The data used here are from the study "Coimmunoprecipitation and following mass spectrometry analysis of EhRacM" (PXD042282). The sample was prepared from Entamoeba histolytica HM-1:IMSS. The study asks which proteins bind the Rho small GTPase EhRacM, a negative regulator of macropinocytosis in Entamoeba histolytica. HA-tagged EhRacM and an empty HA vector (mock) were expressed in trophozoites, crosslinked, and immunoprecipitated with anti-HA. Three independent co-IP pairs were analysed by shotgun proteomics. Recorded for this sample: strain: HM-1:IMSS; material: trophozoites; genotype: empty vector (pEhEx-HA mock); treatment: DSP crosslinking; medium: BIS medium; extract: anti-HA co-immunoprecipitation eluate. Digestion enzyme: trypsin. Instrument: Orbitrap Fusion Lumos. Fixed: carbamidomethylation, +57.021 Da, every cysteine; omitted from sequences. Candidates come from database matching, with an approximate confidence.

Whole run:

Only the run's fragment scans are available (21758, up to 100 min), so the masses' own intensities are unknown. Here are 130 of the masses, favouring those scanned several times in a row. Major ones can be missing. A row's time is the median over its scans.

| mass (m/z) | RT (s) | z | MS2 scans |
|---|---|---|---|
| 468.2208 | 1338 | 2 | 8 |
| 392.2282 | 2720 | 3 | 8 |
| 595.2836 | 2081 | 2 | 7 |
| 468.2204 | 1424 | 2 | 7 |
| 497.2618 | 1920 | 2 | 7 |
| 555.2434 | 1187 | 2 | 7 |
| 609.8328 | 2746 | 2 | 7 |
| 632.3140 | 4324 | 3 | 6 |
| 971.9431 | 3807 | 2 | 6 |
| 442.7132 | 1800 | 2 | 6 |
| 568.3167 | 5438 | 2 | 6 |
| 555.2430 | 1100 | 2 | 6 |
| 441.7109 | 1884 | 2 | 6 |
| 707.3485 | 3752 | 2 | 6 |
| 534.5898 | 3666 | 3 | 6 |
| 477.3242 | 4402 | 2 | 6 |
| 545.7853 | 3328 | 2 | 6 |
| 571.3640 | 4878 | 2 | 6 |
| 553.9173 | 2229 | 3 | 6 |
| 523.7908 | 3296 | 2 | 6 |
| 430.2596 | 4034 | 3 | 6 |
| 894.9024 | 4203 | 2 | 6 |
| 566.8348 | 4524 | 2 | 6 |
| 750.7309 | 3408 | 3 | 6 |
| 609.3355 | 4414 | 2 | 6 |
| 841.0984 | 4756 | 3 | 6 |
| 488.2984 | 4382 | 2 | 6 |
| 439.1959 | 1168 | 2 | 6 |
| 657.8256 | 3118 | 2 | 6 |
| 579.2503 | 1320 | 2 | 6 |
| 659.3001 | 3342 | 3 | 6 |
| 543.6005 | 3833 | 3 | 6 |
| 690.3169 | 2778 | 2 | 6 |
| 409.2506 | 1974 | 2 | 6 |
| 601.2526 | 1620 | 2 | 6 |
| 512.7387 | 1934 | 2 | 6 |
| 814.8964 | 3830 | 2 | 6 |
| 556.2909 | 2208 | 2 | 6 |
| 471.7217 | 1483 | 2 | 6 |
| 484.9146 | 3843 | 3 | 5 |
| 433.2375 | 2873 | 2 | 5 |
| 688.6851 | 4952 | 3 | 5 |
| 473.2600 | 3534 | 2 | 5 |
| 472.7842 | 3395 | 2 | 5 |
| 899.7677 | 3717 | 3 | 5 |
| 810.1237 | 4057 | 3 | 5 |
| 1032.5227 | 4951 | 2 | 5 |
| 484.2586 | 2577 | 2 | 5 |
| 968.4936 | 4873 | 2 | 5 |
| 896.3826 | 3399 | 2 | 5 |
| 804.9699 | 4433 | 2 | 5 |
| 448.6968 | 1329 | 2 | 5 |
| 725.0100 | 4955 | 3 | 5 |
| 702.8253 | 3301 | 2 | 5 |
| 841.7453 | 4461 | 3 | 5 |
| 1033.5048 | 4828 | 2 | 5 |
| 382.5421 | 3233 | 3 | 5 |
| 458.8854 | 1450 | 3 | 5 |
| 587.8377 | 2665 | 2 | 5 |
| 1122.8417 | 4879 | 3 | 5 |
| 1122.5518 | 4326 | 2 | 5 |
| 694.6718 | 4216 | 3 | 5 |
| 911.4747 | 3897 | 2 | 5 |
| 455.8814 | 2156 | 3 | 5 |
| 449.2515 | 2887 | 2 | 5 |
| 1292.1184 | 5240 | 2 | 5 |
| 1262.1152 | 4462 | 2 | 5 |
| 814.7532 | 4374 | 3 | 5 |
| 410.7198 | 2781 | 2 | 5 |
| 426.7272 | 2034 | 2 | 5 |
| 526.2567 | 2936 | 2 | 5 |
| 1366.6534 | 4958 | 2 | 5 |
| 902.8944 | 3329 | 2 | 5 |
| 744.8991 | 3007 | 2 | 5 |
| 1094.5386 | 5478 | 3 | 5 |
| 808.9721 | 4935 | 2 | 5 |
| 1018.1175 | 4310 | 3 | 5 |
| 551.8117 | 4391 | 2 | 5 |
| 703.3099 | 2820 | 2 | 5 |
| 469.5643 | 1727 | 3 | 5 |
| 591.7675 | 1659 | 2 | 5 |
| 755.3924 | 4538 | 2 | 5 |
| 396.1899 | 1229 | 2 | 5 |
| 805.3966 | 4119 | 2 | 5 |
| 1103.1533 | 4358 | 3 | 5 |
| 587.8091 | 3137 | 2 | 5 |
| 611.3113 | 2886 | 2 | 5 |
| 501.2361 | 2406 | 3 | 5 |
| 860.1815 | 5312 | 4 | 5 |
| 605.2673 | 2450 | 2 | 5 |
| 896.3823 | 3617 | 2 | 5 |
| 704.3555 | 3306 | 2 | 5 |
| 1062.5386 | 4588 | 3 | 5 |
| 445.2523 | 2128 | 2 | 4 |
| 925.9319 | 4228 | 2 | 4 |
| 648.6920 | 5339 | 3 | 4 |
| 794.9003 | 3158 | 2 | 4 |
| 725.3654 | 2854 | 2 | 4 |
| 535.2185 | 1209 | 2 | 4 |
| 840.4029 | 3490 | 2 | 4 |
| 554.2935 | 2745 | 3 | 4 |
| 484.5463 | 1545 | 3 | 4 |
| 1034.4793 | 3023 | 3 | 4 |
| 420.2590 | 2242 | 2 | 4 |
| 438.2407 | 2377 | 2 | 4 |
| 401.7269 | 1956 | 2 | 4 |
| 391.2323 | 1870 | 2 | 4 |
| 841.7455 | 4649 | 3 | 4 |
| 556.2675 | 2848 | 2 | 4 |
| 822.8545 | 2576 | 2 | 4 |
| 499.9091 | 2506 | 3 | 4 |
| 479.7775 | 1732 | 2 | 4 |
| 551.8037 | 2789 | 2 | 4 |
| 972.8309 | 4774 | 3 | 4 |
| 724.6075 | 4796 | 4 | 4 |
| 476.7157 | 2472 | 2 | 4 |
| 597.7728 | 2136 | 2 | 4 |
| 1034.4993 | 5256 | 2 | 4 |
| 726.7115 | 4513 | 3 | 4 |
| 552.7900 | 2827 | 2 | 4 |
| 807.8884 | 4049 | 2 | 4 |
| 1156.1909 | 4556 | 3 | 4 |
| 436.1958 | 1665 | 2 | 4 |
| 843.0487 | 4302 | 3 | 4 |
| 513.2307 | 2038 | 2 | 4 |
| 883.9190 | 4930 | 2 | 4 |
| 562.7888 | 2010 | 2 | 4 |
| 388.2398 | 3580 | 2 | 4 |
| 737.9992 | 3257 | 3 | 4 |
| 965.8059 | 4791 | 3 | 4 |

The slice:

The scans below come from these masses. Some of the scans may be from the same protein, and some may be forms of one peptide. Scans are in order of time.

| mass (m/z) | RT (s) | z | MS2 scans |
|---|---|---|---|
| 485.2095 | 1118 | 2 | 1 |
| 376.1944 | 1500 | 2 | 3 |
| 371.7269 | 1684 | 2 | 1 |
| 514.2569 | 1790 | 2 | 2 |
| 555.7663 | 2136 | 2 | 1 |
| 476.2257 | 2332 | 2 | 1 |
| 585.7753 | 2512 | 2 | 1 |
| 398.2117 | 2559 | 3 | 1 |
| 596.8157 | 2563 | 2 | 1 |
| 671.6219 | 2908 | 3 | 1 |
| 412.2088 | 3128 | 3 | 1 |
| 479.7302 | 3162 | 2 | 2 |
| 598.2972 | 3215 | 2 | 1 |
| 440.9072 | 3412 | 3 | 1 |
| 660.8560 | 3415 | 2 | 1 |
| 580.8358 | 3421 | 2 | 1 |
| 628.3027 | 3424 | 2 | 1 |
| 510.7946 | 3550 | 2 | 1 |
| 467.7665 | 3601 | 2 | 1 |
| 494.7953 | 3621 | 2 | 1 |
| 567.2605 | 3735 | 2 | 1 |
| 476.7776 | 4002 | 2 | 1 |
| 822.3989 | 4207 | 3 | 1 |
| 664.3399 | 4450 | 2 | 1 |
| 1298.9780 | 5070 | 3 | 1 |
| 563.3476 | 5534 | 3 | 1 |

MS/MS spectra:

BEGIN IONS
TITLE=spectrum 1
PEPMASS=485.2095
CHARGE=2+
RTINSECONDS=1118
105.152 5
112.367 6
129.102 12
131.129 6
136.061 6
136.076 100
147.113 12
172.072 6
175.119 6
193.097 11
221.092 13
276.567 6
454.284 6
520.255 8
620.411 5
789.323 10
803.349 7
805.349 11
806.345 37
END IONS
Sequence: YGNDNCVK
Posterior probability: 98%
Explained peaks: 147.113 -> y1+; 520.255 -> y4+; 806.345 -> y7+; 221.092 -> b2+; 129.102 -> y1-H2O+; 789.323 -> y7-NH3+; 193.097 -> a2+; 172.072 -> int GN; 136.076 -> Y immonium

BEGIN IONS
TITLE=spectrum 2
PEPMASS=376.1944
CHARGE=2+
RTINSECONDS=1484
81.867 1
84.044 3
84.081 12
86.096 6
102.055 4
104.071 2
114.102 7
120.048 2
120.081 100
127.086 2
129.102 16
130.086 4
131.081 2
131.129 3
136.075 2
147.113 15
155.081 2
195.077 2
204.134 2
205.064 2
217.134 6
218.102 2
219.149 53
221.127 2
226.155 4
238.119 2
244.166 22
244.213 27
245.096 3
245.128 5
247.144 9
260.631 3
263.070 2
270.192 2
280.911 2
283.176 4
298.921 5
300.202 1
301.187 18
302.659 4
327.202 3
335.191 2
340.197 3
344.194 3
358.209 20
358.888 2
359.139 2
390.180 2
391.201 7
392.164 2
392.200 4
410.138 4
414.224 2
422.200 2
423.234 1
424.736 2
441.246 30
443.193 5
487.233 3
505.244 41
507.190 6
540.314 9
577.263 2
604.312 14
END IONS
Sequence: FVM(ox)GPGK
Posterior probability: 99%
Explained peaks: 147.113 -> y1+; 204.134 -> y2+; 301.187 -> y3+; 358.209 -> y4+; 505.244 -> y5+; 604.312 -> y6+; 302.659 -> y6++; 247.144 -> b2+; 129.102 -> y1-H2O+; 130.086 -> y1-NH3+; 283.176 -> y3-H2O+; 340.197 -> y4-H2O+; 441.246 -> y5-CH4SO+; 540.314 -> y6-CH4SO+; 219.149 -> a2+; 344.194 -> precursor-CH4SO++; 127.086 -> int GP-CO; 155.081 -> int GP; 205.064 -> int M(ox)G; 359.139 -> int M(ox)GPG; 84.081 -> K-NH3 immonium; 120.081 -> F immonium

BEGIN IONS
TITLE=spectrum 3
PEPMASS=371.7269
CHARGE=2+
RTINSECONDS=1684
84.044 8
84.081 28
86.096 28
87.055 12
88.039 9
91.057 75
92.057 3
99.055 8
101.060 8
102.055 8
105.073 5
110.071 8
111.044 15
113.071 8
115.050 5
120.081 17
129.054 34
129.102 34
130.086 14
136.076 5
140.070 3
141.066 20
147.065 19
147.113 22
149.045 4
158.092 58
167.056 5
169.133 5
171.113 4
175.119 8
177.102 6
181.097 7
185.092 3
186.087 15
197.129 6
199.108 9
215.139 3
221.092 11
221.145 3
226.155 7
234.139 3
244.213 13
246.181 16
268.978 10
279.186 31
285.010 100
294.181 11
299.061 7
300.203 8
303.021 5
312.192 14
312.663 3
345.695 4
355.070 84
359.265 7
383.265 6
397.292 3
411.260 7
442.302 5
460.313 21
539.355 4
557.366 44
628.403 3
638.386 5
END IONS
Sequence: NAPTIVK
Posterior probability: 99%
Explained peaks: 147.113 -> y1+; 246.181 -> y2+; 359.265 -> y3+; 460.313 -> y4+; 557.366 -> y5+; 279.186 -> y5++; 628.403 -> y6+; 186.087 -> b2+; 129.102 -> y1-H2O+; 130.086 -> y1-NH3+; 442.302 -> y4-H2O+; 539.355 -> y5-H2O+; 87.055 -> a1+; 158.092 -> a2+; 294.181 -> int PTI-H2O; 312.192 -> int PTI; 411.260 -> int PTIV; 84.081 -> K-NH3 immonium; 86.096 -> L/I immonium

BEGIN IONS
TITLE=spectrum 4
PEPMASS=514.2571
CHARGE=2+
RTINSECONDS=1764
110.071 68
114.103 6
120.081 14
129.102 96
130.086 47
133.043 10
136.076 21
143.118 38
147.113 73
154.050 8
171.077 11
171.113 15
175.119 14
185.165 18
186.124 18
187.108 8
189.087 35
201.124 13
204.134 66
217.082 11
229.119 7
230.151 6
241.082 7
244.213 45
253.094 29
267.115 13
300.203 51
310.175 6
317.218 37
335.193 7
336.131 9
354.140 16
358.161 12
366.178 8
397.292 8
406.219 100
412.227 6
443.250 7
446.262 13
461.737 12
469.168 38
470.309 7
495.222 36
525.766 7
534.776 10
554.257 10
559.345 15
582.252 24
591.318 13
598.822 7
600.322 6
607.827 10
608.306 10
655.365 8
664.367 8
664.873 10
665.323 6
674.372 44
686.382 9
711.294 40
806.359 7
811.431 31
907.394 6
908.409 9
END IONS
Sequence: SEHDIELGK
Posterior probability: 99%
Explained peaks: 147.113 -> y1+; 204.134 -> y2+; 317.218 -> y3+; 446.262 -> y4+; 559.345 -> y5+; 674.372 -> y6+; 811.431 -> y7+; 406.219 -> y7++; 217.082 -> b2+; 354.140 -> b3+; 469.168 -> b4+; 582.252 -> b5+; 711.294 -> b6+; 129.102 -> y1-H2O+; 130.086 -> y1-NH3+; 186.124 -> y2-H2O+; 187.108 -> y2-NH3+; 461.737 -> y8-H2O++; 336.131 -> b3-H2O+; 189.087 -> a2+; 554.257 -> a5+; 143.118 -> int LG-CO; 171.113 -> int LG; 201.124 -> int DI-CO; 229.119 -> int DI; 253.094 -> int HD; 358.161 -> int DIE; 366.178 -> int HDI; 495.222 -> int EHDI; 110.071 -> H immonium

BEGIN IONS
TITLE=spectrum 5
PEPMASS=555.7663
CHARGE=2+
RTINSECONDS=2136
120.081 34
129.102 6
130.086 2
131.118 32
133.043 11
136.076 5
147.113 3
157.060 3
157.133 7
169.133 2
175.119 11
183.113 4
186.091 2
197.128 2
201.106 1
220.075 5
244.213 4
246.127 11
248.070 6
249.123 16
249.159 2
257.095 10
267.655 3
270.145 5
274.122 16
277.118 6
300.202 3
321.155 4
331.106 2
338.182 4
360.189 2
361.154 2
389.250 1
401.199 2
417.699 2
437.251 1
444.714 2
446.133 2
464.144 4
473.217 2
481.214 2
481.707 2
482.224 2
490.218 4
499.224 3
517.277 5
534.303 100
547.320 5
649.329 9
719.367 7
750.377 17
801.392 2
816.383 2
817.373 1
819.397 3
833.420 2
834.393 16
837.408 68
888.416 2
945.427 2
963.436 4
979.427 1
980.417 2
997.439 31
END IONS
Sequence: ICSTDPVYR
Posterior probability: 99%
Explained peaks: 175.119 -> y1+; 338.182 -> y2+; 437.251 -> y3+; 534.303 -> y4+; 267.655 -> y4++; 649.329 -> y5+; 750.377 -> y6+; 837.408 -> y7+; 997.439 -> y8+; 499.224 -> y8++; 274.122 -> b2+; 361.154 -> b3+; 321.155 -> y2-NH3+; 517.277 -> y4-NH3+; 819.397 -> y7-H2O+; 979.427 -> y8-H2O+; 980.417 -> y8-NH3+; 490.218 -> y8-H2O++; 246.127 -> a2+; 169.133 -> int PV-CO; 197.128 -> int PV; 220.075 -> int CS-CO; 248.070 -> int CS; 360.189 -> int PVY; 464.144 -> int CSTD; 133.043 -> C(cam) immonium; 136.076 -> Y immonium

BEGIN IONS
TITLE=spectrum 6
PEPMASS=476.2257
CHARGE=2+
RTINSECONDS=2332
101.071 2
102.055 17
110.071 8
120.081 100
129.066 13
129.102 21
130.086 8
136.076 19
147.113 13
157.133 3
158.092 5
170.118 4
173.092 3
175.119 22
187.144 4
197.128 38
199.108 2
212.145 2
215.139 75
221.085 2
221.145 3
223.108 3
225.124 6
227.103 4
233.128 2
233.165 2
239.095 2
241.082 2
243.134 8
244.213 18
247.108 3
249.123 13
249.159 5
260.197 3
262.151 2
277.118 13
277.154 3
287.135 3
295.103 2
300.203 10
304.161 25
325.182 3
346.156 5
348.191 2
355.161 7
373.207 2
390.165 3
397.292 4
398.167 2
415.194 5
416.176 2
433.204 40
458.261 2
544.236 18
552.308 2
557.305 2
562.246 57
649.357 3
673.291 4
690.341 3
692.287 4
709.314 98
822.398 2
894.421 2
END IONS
Sequence: EIFEEER
Posterior probability: 99%
Explained peaks: 175.119 -> y1+; 304.161 -> y2+; 433.204 -> y3+; 562.246 -> y4+; 709.314 -> y5+; 355.161 -> y5++; 822.398 -> y6+; 243.134 -> b2+; 158.092 -> y1-NH3+; 287.135 -> y2-NH3+; 415.194 -> y3-H2O+; 416.176 -> y3-NH3+; 544.236 -> y4-H2O+; 692.287 -> y5-NH3+; 346.156 -> y5-H2O++; 225.124 -> b2-H2O+; 102.055 -> a1+; 215.139 -> a2+; 249.123 -> int FE-CO; 277.118 -> int FE; 120.081 -> F immonium

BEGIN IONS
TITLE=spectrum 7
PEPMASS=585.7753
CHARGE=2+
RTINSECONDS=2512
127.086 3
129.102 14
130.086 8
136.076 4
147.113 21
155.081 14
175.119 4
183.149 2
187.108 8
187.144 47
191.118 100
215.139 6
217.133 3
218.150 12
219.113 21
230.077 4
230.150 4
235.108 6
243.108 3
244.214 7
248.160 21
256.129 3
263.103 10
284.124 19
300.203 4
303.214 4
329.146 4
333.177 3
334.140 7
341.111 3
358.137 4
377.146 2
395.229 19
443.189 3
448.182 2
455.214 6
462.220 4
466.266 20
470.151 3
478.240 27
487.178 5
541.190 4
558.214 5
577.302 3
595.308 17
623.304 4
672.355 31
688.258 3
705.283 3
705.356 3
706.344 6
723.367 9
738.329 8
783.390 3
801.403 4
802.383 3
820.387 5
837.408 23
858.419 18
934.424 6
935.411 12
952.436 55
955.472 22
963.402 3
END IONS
Sequence: AFDNQEAFTK
Posterior probability: 99%
Explained peaks: 147.113 -> y1+; 248.160 -> y2+; 395.229 -> y3+; 466.266 -> y4+; 595.308 -> y5+; 723.367 -> y6+; 837.408 -> y7+; 952.436 -> y8+; 219.113 -> b2+; 334.140 -> b3+; 448.182 -> b4+; 705.283 -> b6+; 129.102 -> y1-H2O+; 130.086 -> y1-NH3+; 230.150 -> y2-H2O+; 577.302 -> y5-H2O+; 705.356 -> y6-H2O+; 706.344 -> y6-NH3+; 820.387 -> y7-NH3+; 934.424 -> y8-H2O+; 935.411 -> y8-NH3+; 688.258 -> b6-NH3+; 191.118 -> a2+; 230.077 -> int DN; 235.108 -> int FD-CO; 243.108 -> int NQ; 263.103 -> int FD; 329.146 -> int QEA; 358.137 -> int DNQ; 377.146 -> int FDN; 443.189 -> int NQEA; 487.178 -> int DNQE

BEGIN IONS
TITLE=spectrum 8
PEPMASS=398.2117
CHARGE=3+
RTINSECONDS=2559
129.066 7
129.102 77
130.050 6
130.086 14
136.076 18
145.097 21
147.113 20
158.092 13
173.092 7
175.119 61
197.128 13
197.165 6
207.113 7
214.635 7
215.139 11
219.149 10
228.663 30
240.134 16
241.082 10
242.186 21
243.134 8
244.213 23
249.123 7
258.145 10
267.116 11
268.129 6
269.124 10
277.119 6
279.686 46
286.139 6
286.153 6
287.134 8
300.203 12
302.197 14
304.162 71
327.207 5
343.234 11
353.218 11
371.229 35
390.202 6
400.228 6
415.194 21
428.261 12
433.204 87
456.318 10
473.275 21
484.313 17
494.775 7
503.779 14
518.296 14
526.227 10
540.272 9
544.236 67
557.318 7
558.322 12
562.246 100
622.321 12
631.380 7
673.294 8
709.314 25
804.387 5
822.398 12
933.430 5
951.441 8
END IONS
Compared with scan 6, the neutral mass is about 241.18 Da heavier. The peaks in common include scan 6's y1+, y2+, y3+, y4+, y5+ and y6+. Shifted by that mass: scan 6's b2+ to 484.313 (b4+ here).
Sequence: LKEIFEEER
Posterior probability: 99%
Explained peaks: 175.119 -> y1+; 304.162 -> y2+; 433.204 -> y3+; 562.246 -> y4+; 709.314 -> y5+; 822.398 -> y6+; 951.441 -> y7+; 540.272 -> y8++; 242.186 -> b2+; 371.229 -> b3+; 484.313 -> b4+; 631.380 -> b5+; 158.092 -> y1-NH3+; 286.153 -> y2-H2O+; 287.134 -> y2-NH3+; 415.194 -> y3-H2O+; 544.236 -> y4-H2O+; 804.387 -> y6-H2O+; 933.430 -> y7-H2O+; 353.218 -> b3-H2O+; 343.234 -> a3+; 456.318 -> a4+; 215.139 -> int EI-CO; 240.134 -> int KE-H2O; 243.134 -> int EI; 249.123 -> int FE-CO; 258.145 -> int KE; 277.119 -> int FE; 390.202 -> int EIF; 518.296 -> int KEIF

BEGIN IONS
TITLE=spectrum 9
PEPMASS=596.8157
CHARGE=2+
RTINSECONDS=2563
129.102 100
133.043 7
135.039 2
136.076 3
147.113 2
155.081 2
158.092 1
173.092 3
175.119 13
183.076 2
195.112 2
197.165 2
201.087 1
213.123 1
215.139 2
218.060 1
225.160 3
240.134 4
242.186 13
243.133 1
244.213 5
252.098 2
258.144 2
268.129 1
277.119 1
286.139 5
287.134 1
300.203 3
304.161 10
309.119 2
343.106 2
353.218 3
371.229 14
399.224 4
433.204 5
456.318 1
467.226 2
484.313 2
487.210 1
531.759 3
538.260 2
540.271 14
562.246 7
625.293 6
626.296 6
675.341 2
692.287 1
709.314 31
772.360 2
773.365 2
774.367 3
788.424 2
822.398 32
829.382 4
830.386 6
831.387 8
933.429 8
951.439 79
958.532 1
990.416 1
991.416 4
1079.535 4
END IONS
Same neutral mass as scan 8, in a different charge state and at about the same time. Shared peaks include scan 8's y1+, y2+, y3+, y4+, y5+, y6+, y7+ and y8++.
Sequence: LKEIFEEER
Posterior probability: 99%
Explained peaks: 175.119 -> y1+; 304.161 -> y2+; 433.204 -> y3+; 562.246 -> y4+; 709.314 -> y5+; 822.398 -> y6+; 951.439 -> y7+; 1079.535 -> y8+; 540.271 -> y8++; 242.186 -> b2+; 371.229 -> b3+; 484.313 -> b4+; 158.092 -> y1-NH3+; 287.134 -> y2-NH3+; 692.287 -> y5-NH3+; 933.429 -> y7-H2O+; 531.759 -> y8-NH3++; 225.160 -> b2-NH3+; 353.218 -> b3-H2O+; 456.318 -> a4+; 215.139 -> int EI-CO; 240.134 -> int KE-H2O; 243.133 -> int EI; 258.144 -> int KE; 277.119 -> int FE
Probably mixed in: EACGFSAYER [z=2] - 201.087 -> b2+; 467.226 -> y3+; 538.260 -> y4+; 625.293 -> y5+; 772.360 -> y6+; 829.382 -> y7+

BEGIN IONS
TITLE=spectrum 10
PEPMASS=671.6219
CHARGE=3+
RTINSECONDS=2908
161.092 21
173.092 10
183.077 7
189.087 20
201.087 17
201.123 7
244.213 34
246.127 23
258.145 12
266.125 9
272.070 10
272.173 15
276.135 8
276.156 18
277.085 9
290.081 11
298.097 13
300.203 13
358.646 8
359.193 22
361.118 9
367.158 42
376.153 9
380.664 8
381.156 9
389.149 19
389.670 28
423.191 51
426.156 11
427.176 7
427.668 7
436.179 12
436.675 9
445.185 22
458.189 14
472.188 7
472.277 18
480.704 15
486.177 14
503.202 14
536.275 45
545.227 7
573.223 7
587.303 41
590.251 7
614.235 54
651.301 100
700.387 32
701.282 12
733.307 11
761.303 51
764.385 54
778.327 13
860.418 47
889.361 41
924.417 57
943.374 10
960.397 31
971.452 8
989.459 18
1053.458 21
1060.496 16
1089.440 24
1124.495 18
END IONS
Sequence: STCHQFQAECIDIM(ox)EK
Posterior probability: 99%
Explained peaks: 276.156 -> y2+; 423.191 -> y3+; 536.275 -> y4+; 651.301 -> y5+; 764.385 -> y6+; 924.417 -> y7+; 1053.458 -> y8+; 1124.495 -> y9+; 189.087 -> b2+; 486.177 -> b4+; 614.235 -> b5+; 761.303 -> b6+; 381.156 -> b6++; 889.361 -> b7+; 445.185 -> b7++; 960.397 -> b8+; 480.704 -> b8++; 1089.440 -> b9+; 545.227 -> b9++; 258.145 -> y2-H2O+; 359.193 -> y3-CH4SO+; 472.277 -> y4-CH4SO+; 587.303 -> y5-CH4SO+; 700.387 -> y6-CH4SO+; 860.418 -> y7-CH4SO+; 989.459 -> y8-CH4SO+; 1060.496 -> y9-CH4SO+; 436.179 -> b7-H2O++; 436.675 -> b7-NH3++; 943.374 -> b8-NH3+; 472.188 -> b8-NH3++; 161.092 -> a2+; 733.307 -> a6+; 173.092 -> int AE-CO; 183.077 -> int AE-H2O; 201.087 -> int AE; 266.125 -> int HQ; 272.070 -> int EC-H2O; 276.135 -> int QF; 277.085 -> int M(ox)E; 290.081 -> int EC; 298.097 -> int CH; 361.118 -> int AEC; 376.153 -> int DIM(ox); 389.149 -> int CID; 426.156 -> int CHQ; 573.223 -> int CHQF

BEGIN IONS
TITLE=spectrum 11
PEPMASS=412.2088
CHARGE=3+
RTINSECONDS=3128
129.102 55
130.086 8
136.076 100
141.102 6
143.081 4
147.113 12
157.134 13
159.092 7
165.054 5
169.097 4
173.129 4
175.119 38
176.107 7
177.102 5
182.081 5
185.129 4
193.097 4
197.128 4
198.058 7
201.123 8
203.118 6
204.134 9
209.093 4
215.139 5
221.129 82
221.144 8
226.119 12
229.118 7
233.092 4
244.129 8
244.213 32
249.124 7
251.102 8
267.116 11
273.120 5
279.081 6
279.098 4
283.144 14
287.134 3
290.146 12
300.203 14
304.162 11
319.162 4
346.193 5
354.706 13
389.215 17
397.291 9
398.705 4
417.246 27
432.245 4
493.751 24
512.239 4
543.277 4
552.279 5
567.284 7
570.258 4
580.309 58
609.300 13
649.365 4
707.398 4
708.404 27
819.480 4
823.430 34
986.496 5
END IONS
Sequence: TFYDKYIER
Posterior probability: 99%
Explained peaks: 175.119 -> y1+; 304.162 -> y2+; 417.246 -> y3+; 580.309 -> y4+; 708.404 -> y5+; 354.706 -> y5++; 823.430 -> y6+; 986.496 -> y7+; 493.751 -> y7++; 567.284 -> y8++; 249.124 -> b2+; 287.134 -> y2-NH3+; 346.193 -> y5-NH3++; 221.129 -> a2+; 244.129 -> int DK; 251.102 -> int YD-CO; 279.098 -> int YD; 570.258 -> int YDKY; 136.076 -> Y immonium

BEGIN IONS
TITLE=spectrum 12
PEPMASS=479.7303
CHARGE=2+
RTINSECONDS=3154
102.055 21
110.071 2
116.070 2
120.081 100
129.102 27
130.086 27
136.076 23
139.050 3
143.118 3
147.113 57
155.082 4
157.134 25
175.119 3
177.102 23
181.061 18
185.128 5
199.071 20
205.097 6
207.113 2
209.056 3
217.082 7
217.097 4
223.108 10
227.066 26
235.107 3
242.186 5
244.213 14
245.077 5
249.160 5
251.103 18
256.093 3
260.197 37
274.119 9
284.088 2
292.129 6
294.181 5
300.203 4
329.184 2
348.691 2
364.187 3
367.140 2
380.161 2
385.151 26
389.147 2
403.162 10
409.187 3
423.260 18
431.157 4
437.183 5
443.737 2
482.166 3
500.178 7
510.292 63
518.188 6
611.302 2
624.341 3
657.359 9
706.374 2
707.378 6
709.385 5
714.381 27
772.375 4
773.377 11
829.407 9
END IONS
Sequence: EDGFSYLK
Posterior probability: 99%
Explained peaks: 147.113 -> y1+; 260.197 -> y2+; 423.260 -> y3+; 510.292 -> y4+; 657.359 -> y5+; 329.184 -> y5++; 714.381 -> y6+; 829.407 -> y7+; 245.077 -> b2+; 129.102 -> y1-H2O+; 130.086 -> y1-NH3+; 242.186 -> y2-H2O+; 348.691 -> y6-H2O++; 227.066 -> b2-H2O+; 284.088 -> b3-H2O+; 431.157 -> b4-H2O+; 518.188 -> b5-H2O+; 102.055 -> a1+; 217.082 -> a2+; 177.102 -> int GF-CO; 205.097 -> int GF; 207.113 -> int FS-CO; 217.097 -> int FS-H2O; 223.108 -> int SY-CO; 235.107 -> int FS; 251.103 -> int SY; 274.119 -> int GFS-H2O; 292.129 -> int GFS; 364.187 -> int SYL; 120.081 -> F immonium; 136.076 -> Y immonium

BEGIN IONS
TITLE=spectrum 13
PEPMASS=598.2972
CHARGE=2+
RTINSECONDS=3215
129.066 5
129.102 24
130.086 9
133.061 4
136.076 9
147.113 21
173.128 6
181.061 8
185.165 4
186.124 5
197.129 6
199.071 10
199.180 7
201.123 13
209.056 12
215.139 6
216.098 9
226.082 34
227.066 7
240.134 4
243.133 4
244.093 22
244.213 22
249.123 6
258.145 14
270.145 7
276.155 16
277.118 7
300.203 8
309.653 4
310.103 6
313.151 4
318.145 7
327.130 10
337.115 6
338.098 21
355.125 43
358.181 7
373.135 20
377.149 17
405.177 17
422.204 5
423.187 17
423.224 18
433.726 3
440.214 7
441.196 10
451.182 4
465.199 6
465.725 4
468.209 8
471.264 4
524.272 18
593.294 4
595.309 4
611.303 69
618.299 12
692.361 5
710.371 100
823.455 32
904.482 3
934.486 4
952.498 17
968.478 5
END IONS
Sequence: ENEIVSTFEK
Posterior probability: 99%
Explained peaks: 147.113 -> y1+; 276.155 -> y2+; 423.224 -> y3+; 524.272 -> y4+; 611.303 -> y5+; 710.371 -> y6+; 823.455 -> y7+; 952.498 -> y8+; 244.093 -> b2+; 373.135 -> b3+; 129.102 -> y1-H2O+; 130.086 -> y1-NH3+; 258.145 -> y2-H2O+; 593.294 -> y5-H2O+; 692.361 -> y6-H2O+; 934.486 -> y8-H2O+; 226.082 -> b2-H2O+; 227.066 -> b2-NH3+; 355.125 -> b3-H2O+; 468.209 -> b4-H2O+; 216.098 -> a2+; 215.139 -> int EI-CO; 243.133 -> int EI; 249.123 -> int TF; 277.118 -> int FE; 465.199 -> int STFE

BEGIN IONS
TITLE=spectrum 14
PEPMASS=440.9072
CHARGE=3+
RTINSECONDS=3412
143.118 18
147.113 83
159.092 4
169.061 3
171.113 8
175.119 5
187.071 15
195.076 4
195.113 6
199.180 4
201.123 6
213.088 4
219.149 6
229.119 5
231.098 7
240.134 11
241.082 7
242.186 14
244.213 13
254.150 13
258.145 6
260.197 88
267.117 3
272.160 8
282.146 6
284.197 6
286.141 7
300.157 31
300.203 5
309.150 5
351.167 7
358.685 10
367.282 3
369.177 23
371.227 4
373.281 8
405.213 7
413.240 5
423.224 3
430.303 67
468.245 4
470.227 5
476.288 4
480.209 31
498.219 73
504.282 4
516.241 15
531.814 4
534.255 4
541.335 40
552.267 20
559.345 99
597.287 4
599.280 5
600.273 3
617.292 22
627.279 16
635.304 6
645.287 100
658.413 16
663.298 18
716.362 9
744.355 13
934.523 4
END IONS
Sequence: EEKEFVEGILK
Posterior probability: 99%
Explained peaks: 147.113 -> y1+; 260.197 -> y2+; 373.281 -> y3+; 430.303 -> y4+; 559.345 -> y5+; 658.413 -> y6+; 934.523 -> y8+; 531.814 -> y9++; 663.298 -> b5+; 242.186 -> y2-H2O+; 541.335 -> y5-H2O+; 241.082 -> b2-H2O+; 369.177 -> b3-H2O+; 498.219 -> b4-H2O+; 645.287 -> b5-H2O+; 744.355 -> b6-H2O+; 231.098 -> a2+; 635.304 -> a5+; 143.118 -> int GI-CO; 169.061 -> int EG-H2O; 171.113 -> int GI; 187.071 -> int EG; 201.123 -> int VE-CO; 229.119 -> int VE; 240.134 -> int EK-H2O; 258.145 -> int EK; 282.146 -> int EGI-H2O; 284.197 -> int GIL; 286.141 -> int VEG; 300.157 -> int EGI; 405.213 -> int KEF; 413.240 -> int EGIL; 504.282 -> int KEFV; 534.255 -> int EKEF

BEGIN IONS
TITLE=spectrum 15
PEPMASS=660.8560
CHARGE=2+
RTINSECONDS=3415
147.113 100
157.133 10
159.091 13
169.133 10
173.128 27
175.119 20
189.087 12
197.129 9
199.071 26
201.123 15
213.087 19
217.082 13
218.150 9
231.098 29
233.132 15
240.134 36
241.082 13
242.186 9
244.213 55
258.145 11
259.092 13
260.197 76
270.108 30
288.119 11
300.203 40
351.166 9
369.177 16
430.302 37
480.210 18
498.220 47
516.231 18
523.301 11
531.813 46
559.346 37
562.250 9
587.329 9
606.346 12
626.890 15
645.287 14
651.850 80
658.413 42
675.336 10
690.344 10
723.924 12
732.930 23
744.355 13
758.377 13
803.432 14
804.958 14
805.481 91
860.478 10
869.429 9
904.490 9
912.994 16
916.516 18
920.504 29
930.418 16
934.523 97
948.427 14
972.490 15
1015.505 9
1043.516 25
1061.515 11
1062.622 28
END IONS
Same neutral mass as scan 14, in a different charge state and at about the same time. Recurring here: that scan's y1+, y2+, y4+, y5+, y6+, y8+ and y9++.
Sequence: EEKEFVEGILK
Posterior probability: 99%
Explained peaks: 147.113 -> y1+; 260.197 -> y2+; 430.302 -> y4+; 559.346 -> y5+; 658.413 -> y6+; 805.481 -> y7+; 934.523 -> y8+; 1062.622 -> y9+; 531.813 -> y9++; 259.092 -> b2+; 516.231 -> b4+; 948.427 -> b8+; 1061.515 -> b9+; 242.186 -> y2-H2O+; 916.516 -> y8-H2O+; 523.301 -> y9-NH3++; 587.329 -> y10-H2O++; 241.082 -> b2-H2O+; 369.177 -> b3-H2O+; 498.220 -> b4-H2O+; 645.287 -> b5-H2O+; 744.355 -> b6-H2O+; 930.418 -> b8-H2O+; 231.098 -> a2+; 651.850 -> precursor-H2O++; 240.134 -> int EK-H2O; 258.145 -> int EK

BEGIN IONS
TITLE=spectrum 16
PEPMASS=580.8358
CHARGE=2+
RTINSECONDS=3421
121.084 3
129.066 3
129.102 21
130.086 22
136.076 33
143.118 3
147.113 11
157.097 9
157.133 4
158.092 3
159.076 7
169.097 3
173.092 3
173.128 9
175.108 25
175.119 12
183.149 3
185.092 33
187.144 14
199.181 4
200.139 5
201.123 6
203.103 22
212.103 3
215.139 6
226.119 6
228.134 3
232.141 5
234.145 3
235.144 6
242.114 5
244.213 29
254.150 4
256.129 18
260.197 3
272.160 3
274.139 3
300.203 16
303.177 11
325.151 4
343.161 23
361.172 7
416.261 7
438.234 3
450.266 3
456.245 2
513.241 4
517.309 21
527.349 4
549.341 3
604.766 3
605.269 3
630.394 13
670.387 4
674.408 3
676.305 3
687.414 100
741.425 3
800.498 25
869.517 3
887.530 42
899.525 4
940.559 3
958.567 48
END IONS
Sequence: TTASIGLTLAGR
Posterior probability: 99%
Explained peaks: 175.119 -> y1+; 232.141 -> y2+; 303.177 -> y3+; 416.261 -> y4+; 517.309 -> y5+; 630.394 -> y6+; 687.414 -> y7+; 800.498 -> y8+; 887.530 -> y9+; 958.567 -> y10+; 203.103 -> b2+; 274.139 -> b3+; 361.172 -> b4+; 158.092 -> y1-NH3+; 670.387 -> y7-NH3+; 869.517 -> y9-H2O+; 940.559 -> y10-H2O+; 185.092 -> b2-H2O+; 256.129 -> b3-H2O+; 343.161 -> b4-H2O+; 456.245 -> b5-H2O+; 175.108 -> a2+; 129.066 -> int AG; 159.076 -> int AS; 173.092 -> int TA; 173.128 -> int SI-CO; 187.144 -> int LT-CO; 201.123 -> int SI; 215.139 -> int LT; 254.150 -> int ASI-H2O; 272.160 -> int ASI

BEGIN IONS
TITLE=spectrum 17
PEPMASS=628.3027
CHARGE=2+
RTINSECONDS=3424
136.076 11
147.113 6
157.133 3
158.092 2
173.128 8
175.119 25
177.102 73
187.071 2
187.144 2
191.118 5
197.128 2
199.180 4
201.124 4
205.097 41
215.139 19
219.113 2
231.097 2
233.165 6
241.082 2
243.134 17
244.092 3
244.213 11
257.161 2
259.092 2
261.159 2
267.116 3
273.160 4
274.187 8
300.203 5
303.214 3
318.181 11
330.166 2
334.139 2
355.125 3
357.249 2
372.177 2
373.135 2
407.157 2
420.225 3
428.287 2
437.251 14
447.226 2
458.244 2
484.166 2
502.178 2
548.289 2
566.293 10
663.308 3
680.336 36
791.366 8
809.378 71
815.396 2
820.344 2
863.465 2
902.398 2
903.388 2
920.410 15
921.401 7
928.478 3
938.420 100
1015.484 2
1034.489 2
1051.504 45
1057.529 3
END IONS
Sequence: GFLEENEYVR
Posterior probability: 99%
Explained peaks: 175.119 -> y1+; 274.187 -> y2+; 437.251 -> y3+; 566.293 -> y4+; 680.336 -> y5+; 809.378 -> y6+; 938.420 -> y7+; 1051.504 -> y8+; 205.097 -> b2+; 318.181 -> b3+; 447.226 -> b4+; 158.092 -> y1-NH3+; 257.161 -> y2-NH3+; 420.225 -> y3-NH3+; 663.308 -> y5-NH3+; 791.366 -> y6-H2O+; 920.410 -> y7-H2O+; 921.401 -> y7-NH3+; 177.102 -> a2+; 215.139 -> int LE-CO; 231.097 -> int EE-CO; 233.165 -> int FL-CO; 241.082 -> int EE-H2O; 243.134 -> int LE; 244.092 -> int EN; 259.092 -> int EE; 261.159 -> int FL; 355.125 -> int EEN-H2O; 372.177 -> int LEE; 373.135 -> int EEN; 407.157 -> int NEY; 502.178 -> int EENE; 136.076 -> Y immonium

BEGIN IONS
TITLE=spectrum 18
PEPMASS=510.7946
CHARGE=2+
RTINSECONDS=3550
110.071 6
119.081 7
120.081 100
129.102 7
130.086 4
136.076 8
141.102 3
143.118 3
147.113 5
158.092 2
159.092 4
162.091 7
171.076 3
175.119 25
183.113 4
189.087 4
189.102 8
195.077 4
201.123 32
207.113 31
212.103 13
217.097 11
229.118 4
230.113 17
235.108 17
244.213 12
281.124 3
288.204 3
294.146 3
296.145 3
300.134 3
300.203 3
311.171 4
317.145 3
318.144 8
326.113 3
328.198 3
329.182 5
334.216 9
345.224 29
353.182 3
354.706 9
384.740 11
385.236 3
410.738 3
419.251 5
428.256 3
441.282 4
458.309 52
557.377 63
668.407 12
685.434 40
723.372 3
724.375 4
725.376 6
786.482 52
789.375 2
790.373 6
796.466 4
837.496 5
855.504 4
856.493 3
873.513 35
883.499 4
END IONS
Sequence: FSTQVLGIR
Posterior probability: 99%
Explained peaks: 175.119 -> y1+; 288.204 -> y2+; 345.224 -> y3+; 458.309 -> y4+; 557.377 -> y5+; 685.434 -> y6+; 786.482 -> y7+; 873.513 -> y8+; 235.108 -> b2+; 158.092 -> y1-NH3+; 328.198 -> y3-NH3+; 441.282 -> y4-NH3+; 668.407 -> y6-NH3+; 384.740 -> y7-H2O++; 855.504 -> y8-H2O+; 856.493 -> y8-NH3+; 428.256 -> y8-H2O++; 217.097 -> b2-H2O+; 318.144 -> b3-H2O+; 207.113 -> a2+; 171.076 -> int ST-H2O; 189.087 -> int ST; 212.103 -> int TQ-H2O; 230.113 -> int TQ; 311.171 -> int TQV-H2O; 317.145 -> int STQ; 329.182 -> int TQV; 120.081 -> F immonium

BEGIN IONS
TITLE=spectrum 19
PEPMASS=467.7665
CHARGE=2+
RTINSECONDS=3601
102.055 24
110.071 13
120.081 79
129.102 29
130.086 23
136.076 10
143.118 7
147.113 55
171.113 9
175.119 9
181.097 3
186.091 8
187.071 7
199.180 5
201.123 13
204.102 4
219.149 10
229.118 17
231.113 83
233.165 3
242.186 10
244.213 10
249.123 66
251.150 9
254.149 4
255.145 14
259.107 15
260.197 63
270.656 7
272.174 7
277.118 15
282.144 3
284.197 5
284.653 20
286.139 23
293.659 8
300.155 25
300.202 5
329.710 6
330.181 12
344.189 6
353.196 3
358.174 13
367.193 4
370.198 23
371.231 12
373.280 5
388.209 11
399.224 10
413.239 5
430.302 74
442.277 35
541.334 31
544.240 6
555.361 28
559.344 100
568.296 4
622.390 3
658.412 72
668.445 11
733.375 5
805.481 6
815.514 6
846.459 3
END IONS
Relative to scan 15, this peptide measures about 386.18 Da lighter. The peaks in common include that scan's y1+, y2+, y4+, y5+, y6+ and y7+.
Sequence: EFVEGILK
Posterior probability: 99%
Explained peaks: 147.113 -> y1+; 260.197 -> y2+; 373.280 -> y3+; 430.302 -> y4+; 559.344 -> y5+; 658.412 -> y6+; 329.710 -> y6++; 805.481 -> y7+; 277.118 -> b2+; 129.102 -> y1-H2O+; 130.086 -> y1-NH3+; 242.186 -> y2-H2O+; 541.334 -> y5-H2O+; 259.107 -> b2-H2O+; 358.174 -> b3-H2O+; 544.240 -> b5-H2O+; 102.055 -> a1+; 249.123 -> a2+; 143.118 -> int GI-CO; 171.113 -> int GI; 187.071 -> int EG; 201.123 -> int VE-CO; 229.118 -> int VE; 282.144 -> int EGI-H2O; 284.197 -> int GIL; 286.139 -> int VEG; 300.155 -> int EGI; 399.224 -> int VEGI; 413.239 -> int EGIL; 120.081 -> F immonium
Probably mixed in: HLHPTFLIAVPR [z=3] - 175.119 -> y1+; 251.150 -> b2+; 388.209 -> b3+; 442.277 -> y4+; 555.361 -> y5+; 668.445 -> y6+; 733.375 -> b6+; 815.514 -> y7+; 846.459 -> b7+

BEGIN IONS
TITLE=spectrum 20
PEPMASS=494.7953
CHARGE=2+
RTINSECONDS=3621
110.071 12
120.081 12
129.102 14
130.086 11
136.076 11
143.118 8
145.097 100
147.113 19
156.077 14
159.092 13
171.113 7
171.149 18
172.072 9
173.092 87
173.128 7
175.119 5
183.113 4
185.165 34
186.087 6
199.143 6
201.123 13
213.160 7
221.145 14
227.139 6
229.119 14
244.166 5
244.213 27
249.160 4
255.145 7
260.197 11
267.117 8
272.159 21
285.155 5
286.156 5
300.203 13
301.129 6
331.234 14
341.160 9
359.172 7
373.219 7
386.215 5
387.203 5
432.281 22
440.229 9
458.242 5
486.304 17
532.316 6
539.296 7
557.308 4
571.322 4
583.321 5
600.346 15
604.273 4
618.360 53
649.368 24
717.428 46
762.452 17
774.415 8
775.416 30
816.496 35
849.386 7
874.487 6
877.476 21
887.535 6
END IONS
Sequence: TAVVWTALK
Posterior probability: 99%
Explained peaks: 147.113 -> y1+; 260.197 -> y2+; 331.234 -> y3+; 432.281 -> y4+; 618.360 -> y5+; 717.428 -> y6+; 816.496 -> y7+; 887.535 -> y8+; 173.092 -> b2+; 272.159 -> b3+; 557.308 -> b5+; 129.102 -> y1-H2O+; 130.086 -> y1-NH3+; 600.346 -> y5-H2O+; 539.296 -> b5-H2O+; 145.097 -> a2+; 244.166 -> a3+; 143.118 -> int AV-CO; 171.113 -> int AV; 171.149 -> int VV-CO; 199.143 -> int VV; 286.156 -> int VW; 341.160 -> int WTA-H2O; 359.172 -> int WTA; 387.203 -> int VWT; 458.242 -> int VWTA; 159.092 -> W immonium
Probably mixed in: IDLYLTPR [z=2] - 175.119 -> y1+; 229.119 -> b2+; 373.219 -> y3+; 486.304 -> y4+; 649.368 -> y5+; 762.452 -> y6+; 877.476 -> y7+

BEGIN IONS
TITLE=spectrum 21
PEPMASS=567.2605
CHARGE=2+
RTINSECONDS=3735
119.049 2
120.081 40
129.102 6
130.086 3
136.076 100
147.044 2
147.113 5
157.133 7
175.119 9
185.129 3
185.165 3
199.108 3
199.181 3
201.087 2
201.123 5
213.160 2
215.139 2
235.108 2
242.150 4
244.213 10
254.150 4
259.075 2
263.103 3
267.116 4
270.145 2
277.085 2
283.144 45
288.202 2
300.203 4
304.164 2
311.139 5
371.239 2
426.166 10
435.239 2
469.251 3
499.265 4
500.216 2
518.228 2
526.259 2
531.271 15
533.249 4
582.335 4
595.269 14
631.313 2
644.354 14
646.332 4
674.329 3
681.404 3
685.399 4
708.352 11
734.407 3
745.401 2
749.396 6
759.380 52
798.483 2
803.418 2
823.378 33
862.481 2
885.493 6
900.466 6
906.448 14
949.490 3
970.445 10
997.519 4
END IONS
Sequence: YFDICM(ox)IR
Posterior probability: 99%
Explained peaks: 175.119 -> y1+; 288.202 -> y2+; 435.239 -> y3+; 595.269 -> y4+; 708.352 -> y5+; 823.378 -> y6+; 970.445 -> y7+; 311.139 -> b2+; 426.166 -> b3+; 371.239 -> y3-CH4SO+; 531.271 -> y4-CH4SO+; 644.354 -> y5-CH4SO+; 759.380 -> y6-CH4SO+; 906.448 -> y7-CH4SO+; 283.144 -> a2+; 235.108 -> int FD-CO; 263.103 -> int FD; 120.081 -> F immonium; 136.076 -> Y immonium

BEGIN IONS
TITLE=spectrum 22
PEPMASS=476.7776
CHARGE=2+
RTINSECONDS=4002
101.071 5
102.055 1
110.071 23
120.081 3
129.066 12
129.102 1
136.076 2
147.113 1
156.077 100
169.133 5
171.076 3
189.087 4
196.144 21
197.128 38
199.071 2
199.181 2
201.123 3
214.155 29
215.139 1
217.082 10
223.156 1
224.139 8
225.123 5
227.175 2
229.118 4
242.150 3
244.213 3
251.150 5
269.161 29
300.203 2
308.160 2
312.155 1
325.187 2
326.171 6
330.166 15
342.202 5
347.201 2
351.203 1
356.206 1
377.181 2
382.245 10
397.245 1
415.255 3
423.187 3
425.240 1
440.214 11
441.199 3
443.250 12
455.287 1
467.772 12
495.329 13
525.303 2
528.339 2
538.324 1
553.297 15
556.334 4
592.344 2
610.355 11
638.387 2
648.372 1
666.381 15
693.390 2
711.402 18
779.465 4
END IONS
Sequence: QITDLLLH
Posterior probability: 99%
Explained peaks: 156.077 -> y1+; 269.161 -> y2+; 382.245 -> y3+; 495.329 -> y4+; 610.355 -> y5+; 711.402 -> y6+; 356.206 -> y6++; 242.150 -> b2+; 251.150 -> y2-H2O+; 592.344 -> y5-H2O+; 693.390 -> y6-H2O+; 347.201 -> y6-H2O++; 224.139 -> b2-H2O+; 225.123 -> b2-NH3+; 325.187 -> b3-H2O+; 326.171 -> b3-NH3+; 440.214 -> b4-H2O+; 441.199 -> b4-NH3+; 553.297 -> b5-H2O+; 666.381 -> b6-H2O+; 779.465 -> b7-H2O+; 101.071 -> a1+; 214.155 -> a2+; 467.772 -> precursor-H2O++; 189.087 -> int TD-CO; 197.128 -> int IT-H2O; 199.071 -> int TD-H2O; 199.181 -> int LL-CO; 201.123 -> int DL-CO; 215.139 -> int IT; 217.082 -> int TD; 227.175 -> int LL; 229.118 -> int DL; 312.155 -> int ITD-H2O; 330.166 -> int ITD; 342.202 -> int DLL; 443.250 -> int ITDL; 455.287 -> int DLLL; 110.071 -> H immonium

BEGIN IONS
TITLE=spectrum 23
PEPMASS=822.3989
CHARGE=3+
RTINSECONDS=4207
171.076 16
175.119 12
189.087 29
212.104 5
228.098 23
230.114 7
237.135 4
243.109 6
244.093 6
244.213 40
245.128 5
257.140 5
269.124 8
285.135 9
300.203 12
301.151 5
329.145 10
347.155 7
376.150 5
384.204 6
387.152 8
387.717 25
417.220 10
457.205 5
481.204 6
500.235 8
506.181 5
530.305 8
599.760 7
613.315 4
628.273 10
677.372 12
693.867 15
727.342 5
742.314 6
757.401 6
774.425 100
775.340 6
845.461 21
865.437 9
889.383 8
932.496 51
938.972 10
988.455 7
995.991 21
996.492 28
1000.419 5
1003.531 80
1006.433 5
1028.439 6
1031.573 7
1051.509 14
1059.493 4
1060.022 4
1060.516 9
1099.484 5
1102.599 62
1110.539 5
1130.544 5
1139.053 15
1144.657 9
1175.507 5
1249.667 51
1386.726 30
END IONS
Sequence: STGTQNFDEVHFVASAPFINQR
Posterior probability: 99%
Explained peaks: 175.119 -> y1+; 417.220 -> y3+; 530.305 -> y4+; 677.372 -> y5+; 774.425 -> y6+; 387.717 -> y6++; 845.461 -> y7+; 932.496 -> y8+; 1003.531 -> y9+; 1102.599 -> y10+; 1249.667 -> y11+; 1386.726 -> y12+; 693.867 -> y12++; 865.437 -> y15++; 938.972 -> y16++; 995.991 -> y17++; 1060.022 -> y18++; 1110.539 -> y19++; 1139.053 -> y20++; 189.087 -> b2+; 347.155 -> b4+; 257.140 -> y4-NH3++; 757.401 -> y6-NH3+; 1051.509 -> y18-NH3++; 1130.544 -> y20-NH3++; 171.076 -> b2-H2O+; 228.098 -> b3-H2O+; 329.145 -> b4-H2O+; 457.205 -> b5-H2O+; 599.760 -> b11-H2O++; 212.104 -> int TQ-H2O; 230.114 -> int TQ; 237.135 -> int VH; 243.109 -> int QN; 245.128 -> int PF; 285.135 -> int HF; 384.204 -> int VHF; 481.204 -> int DEVH; 996.492 -> y17++ isotope; 1060.516 -> y18++ isotope

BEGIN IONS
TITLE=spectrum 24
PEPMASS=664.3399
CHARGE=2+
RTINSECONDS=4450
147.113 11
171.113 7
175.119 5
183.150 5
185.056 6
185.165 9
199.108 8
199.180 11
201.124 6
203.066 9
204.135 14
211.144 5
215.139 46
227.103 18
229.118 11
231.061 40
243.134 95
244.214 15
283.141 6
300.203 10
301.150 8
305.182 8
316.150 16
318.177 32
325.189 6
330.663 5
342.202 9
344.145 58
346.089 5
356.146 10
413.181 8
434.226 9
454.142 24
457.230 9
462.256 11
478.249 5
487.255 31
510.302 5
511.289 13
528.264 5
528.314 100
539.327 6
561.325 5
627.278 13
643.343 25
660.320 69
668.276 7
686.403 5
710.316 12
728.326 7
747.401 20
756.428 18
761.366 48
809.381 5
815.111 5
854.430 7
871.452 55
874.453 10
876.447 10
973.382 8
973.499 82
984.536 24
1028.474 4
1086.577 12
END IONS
Sequence: DDLLDIDPLNGK
Posterior probability: 99%
Explained peaks: 147.113 -> y1+; 204.135 -> y2+; 318.177 -> y3+; 528.314 -> y5+; 643.343 -> y6+; 756.428 -> y7+; 871.452 -> y8+; 984.536 -> y9+; 231.061 -> b2+; 344.145 -> b3+; 457.230 -> b4+; 301.150 -> y3-NH3+; 511.289 -> y5-NH3+; 854.430 -> y8-NH3+; 203.066 -> a2+; 316.150 -> a3+; 325.189 -> int PLN; 342.202 -> int DLL
Probably mixed in: LEIPEWVDTVK [z=2] - 243.134 -> b2+; 462.256 -> y4+; 561.325 -> y5+; 747.401 -> y6+; 876.447 -> y7+; 973.499 -> y8+; 1086.577 -> y9+

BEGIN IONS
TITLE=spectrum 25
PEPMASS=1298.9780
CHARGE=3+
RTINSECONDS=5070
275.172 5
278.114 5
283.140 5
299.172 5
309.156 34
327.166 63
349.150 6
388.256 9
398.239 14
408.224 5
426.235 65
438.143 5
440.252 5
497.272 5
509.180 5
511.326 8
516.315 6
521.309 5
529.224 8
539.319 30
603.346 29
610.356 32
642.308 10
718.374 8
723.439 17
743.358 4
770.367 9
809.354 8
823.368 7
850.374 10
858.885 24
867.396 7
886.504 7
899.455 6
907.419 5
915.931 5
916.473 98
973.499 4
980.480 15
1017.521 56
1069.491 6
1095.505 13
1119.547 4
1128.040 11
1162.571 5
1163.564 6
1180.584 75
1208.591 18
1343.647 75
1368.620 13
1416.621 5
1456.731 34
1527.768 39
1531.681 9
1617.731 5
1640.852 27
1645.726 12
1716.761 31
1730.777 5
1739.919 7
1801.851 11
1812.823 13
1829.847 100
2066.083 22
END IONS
Sequence: VNSLDNSHIDLCYNALPTQVIALYYTPTDSQLQK
Posterior probability: 99%
Explained peaks: 275.172 -> y2+; 388.256 -> y3+; 516.315 -> y4+; 603.346 -> y5+; 718.374 -> y6+; 916.473 -> y8+; 1017.521 -> y9+; 1180.584 -> y10+; 1343.647 -> y11+; 1456.731 -> y12+; 1527.768 -> y13+; 1640.852 -> y14+; 1739.919 -> y15+; 2066.083 -> y18+; 867.396 -> b8+; 980.480 -> b9+; 1095.505 -> b10+; 1208.591 -> b11+; 1368.620 -> b12+; 1531.681 -> b13+; 1645.726 -> b14+; 823.368 -> b14++; 1716.761 -> b15+; 858.885 -> b15++; 1829.847 -> b16+; 1128.040 -> b20++; 899.455 -> y8-NH3+; 1162.571 -> y10-H2O+; 1163.564 -> y10-NH3+; 283.140 -> b3-H2O+; 850.374 -> b8-NH3+; 1812.823 -> b16-NH3+; 1617.731 -> a14+; 1801.851 -> a16+; 278.114 -> int YN; 299.172 -> int NAL; 309.156 -> int PTQ-H2O; 327.166 -> int PTQ; 349.150 -> int YNA; 426.235 -> int PTQV; 438.143 -> int CYN; 440.252 -> int LPTQ; 509.180 -> int CYNA; 529.224 -> int PTDSQ; 539.319 -> int PTQVI; 610.356 -> int PTQVIA; 642.308 -> int PTDSQL

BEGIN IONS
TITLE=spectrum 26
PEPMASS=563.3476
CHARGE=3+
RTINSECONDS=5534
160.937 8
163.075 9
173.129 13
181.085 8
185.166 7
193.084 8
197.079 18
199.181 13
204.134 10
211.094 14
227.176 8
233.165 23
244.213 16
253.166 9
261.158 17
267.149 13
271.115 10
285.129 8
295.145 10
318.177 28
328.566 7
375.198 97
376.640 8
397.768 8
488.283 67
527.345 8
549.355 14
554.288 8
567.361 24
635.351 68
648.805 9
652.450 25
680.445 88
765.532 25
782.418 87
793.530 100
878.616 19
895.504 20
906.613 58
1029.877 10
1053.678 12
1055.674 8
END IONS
Sequence: LRPLSLLLFFIGGGGK
Posterior probability: 99%
Explained peaks: 204.134 -> y2+; 261.158 -> y3+; 318.177 -> y4+; 375.198 -> y5+; 488.283 -> y6+; 635.351 -> y7+; 782.418 -> y8+; 895.504 -> y9+; 567.361 -> b5+; 680.445 -> b6+; 793.530 -> b7+; 906.613 -> b8+; 1053.678 -> b9+; 527.345 -> b9++; 253.166 -> b2-NH3+; 549.355 -> b5-H2O+; 652.450 -> a6+; 765.532 -> a7+; 878.616 -> a8+; 199.181 -> int LL-CO; 227.176 -> int LL; 267.149 -> int FF-CO; 295.145 -> int FF

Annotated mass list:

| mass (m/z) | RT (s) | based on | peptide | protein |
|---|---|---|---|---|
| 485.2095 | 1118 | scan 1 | YGNDNCVK | Papain family cysteine protease domain containing protein (C4LYT1) |
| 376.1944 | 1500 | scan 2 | FVM(ox)GPGK | Geranylgeranyl pyrophosphate synthase, putative (C4M111) |
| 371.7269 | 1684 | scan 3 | NAPTIVK | Geranylgeranyl pyrophosphate synthase, putative (C4M111) |
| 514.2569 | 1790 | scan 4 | SEHDIELGK | Geranylgeranyl pyrophosphate synthase, putative (C4M111) |
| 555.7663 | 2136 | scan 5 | ICSTDPVYR | Papain family cysteine protease domain containing protein (C4LYT1) |
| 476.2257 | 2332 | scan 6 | EIFEEER | Geranylgeranyl pyrophosphate synthase, putative (C4M111) |
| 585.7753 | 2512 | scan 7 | AFDNQEAFTK | Geranylgeranyl pyrophosphate synthase, putative (C4M111) |
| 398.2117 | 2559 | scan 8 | LKEIFEEER | Geranylgeranyl pyrophosphate synthase, putative (C4M111) |
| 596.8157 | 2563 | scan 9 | LKEIFEEER | Geranylgeranyl pyrophosphate synthase, putative (C4M111) |
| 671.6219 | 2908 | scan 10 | STCHQFQAECIDIM(ox)EK | Geranylgeranyl pyrophosphate synthase, putative (C4M111) |
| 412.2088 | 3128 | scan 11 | TFYDKYIER | Geranylgeranyl pyrophosphate synthase, putative (C4M111) |
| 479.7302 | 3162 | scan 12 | EDGFSYLK | Geranylgeranyl pyrophosphate synthase, putative (C4M111) |
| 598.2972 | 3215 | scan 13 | ENEIVSTFEK | Papain family cysteine protease domain containing protein (C4LYT1) |
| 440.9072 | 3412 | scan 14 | EEKEFVEGILK | Geranylgeranyl pyrophosphate synthase, putative (C4M111) |
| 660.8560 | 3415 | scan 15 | EEKEFVEGILK | Geranylgeranyl pyrophosphate synthase, putative (C4M111) |
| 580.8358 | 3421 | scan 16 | TTASIGLTLAGR | Geranylgeranyl pyrophosphate synthase, putative (C4M111) |
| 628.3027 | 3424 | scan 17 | GFLEENEYVR | Papain family cysteine protease domain containing protein (C4LYT1) |
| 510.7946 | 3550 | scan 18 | FSTQVLGIR | Papain family cysteine protease domain containing protein (C4LYT1) |
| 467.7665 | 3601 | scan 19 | EFVEGILK | Geranylgeranyl pyrophosphate synthase, putative (C4M111) |
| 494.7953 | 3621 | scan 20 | TAVVWTALK | Geranylgeranyl pyrophosphate synthase, putative (C4M111) |
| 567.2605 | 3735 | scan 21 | YFDICM(ox)IR | Papain family cysteine protease domain containing protein (C4LYT1) |
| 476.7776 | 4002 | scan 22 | QITDLLLH | Geranylgeranyl pyrophosphate synthase, putative (C4M111) |
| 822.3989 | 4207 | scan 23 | STGTQNFDEVHFVASAPFINQR | Papain family cysteine protease domain containing protein (C4LYT1) |
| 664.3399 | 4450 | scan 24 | DDLLDIDPLNGK | Geranylgeranyl pyrophosphate synthase, putative (C4M111) |
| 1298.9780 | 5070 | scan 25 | VNSLDNSHIDLCYNALPTQVIALYYTPTDSQLQK | Papain family cysteine protease domain containing protein (C4LYT1) |
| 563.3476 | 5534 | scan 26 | LRPLSLLLFFIGGGGK | Geranylgeranyl pyrophosphate synthase, putative (C4M111) |

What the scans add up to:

- Scans 1, 5, 13, 17, 18, 21, 23 and 25: 8 peptides of Papain family cysteine protease domain containing protein (EHI_010340, C4LYT1). These scans cover residues 42-51, 114-132, 268-275, 407-415, 432-473 and 532-553 of its 554 residues.
- Scans 2, 3, 4, 6, 7, 8, 9, 10, 11, 12, 14, 15, 16, 19, 20, 22, 24 and 26: 16 peptides of Geranylgeranyl pyrophosphate synthase, putative (EHI_105060, C4M111). These scans cover residues 12-20, 23-45, 47-62, 98-113, 201-221, 235-246, 260-268, 275-285, 290-299 and 334-349 of its 349 residues.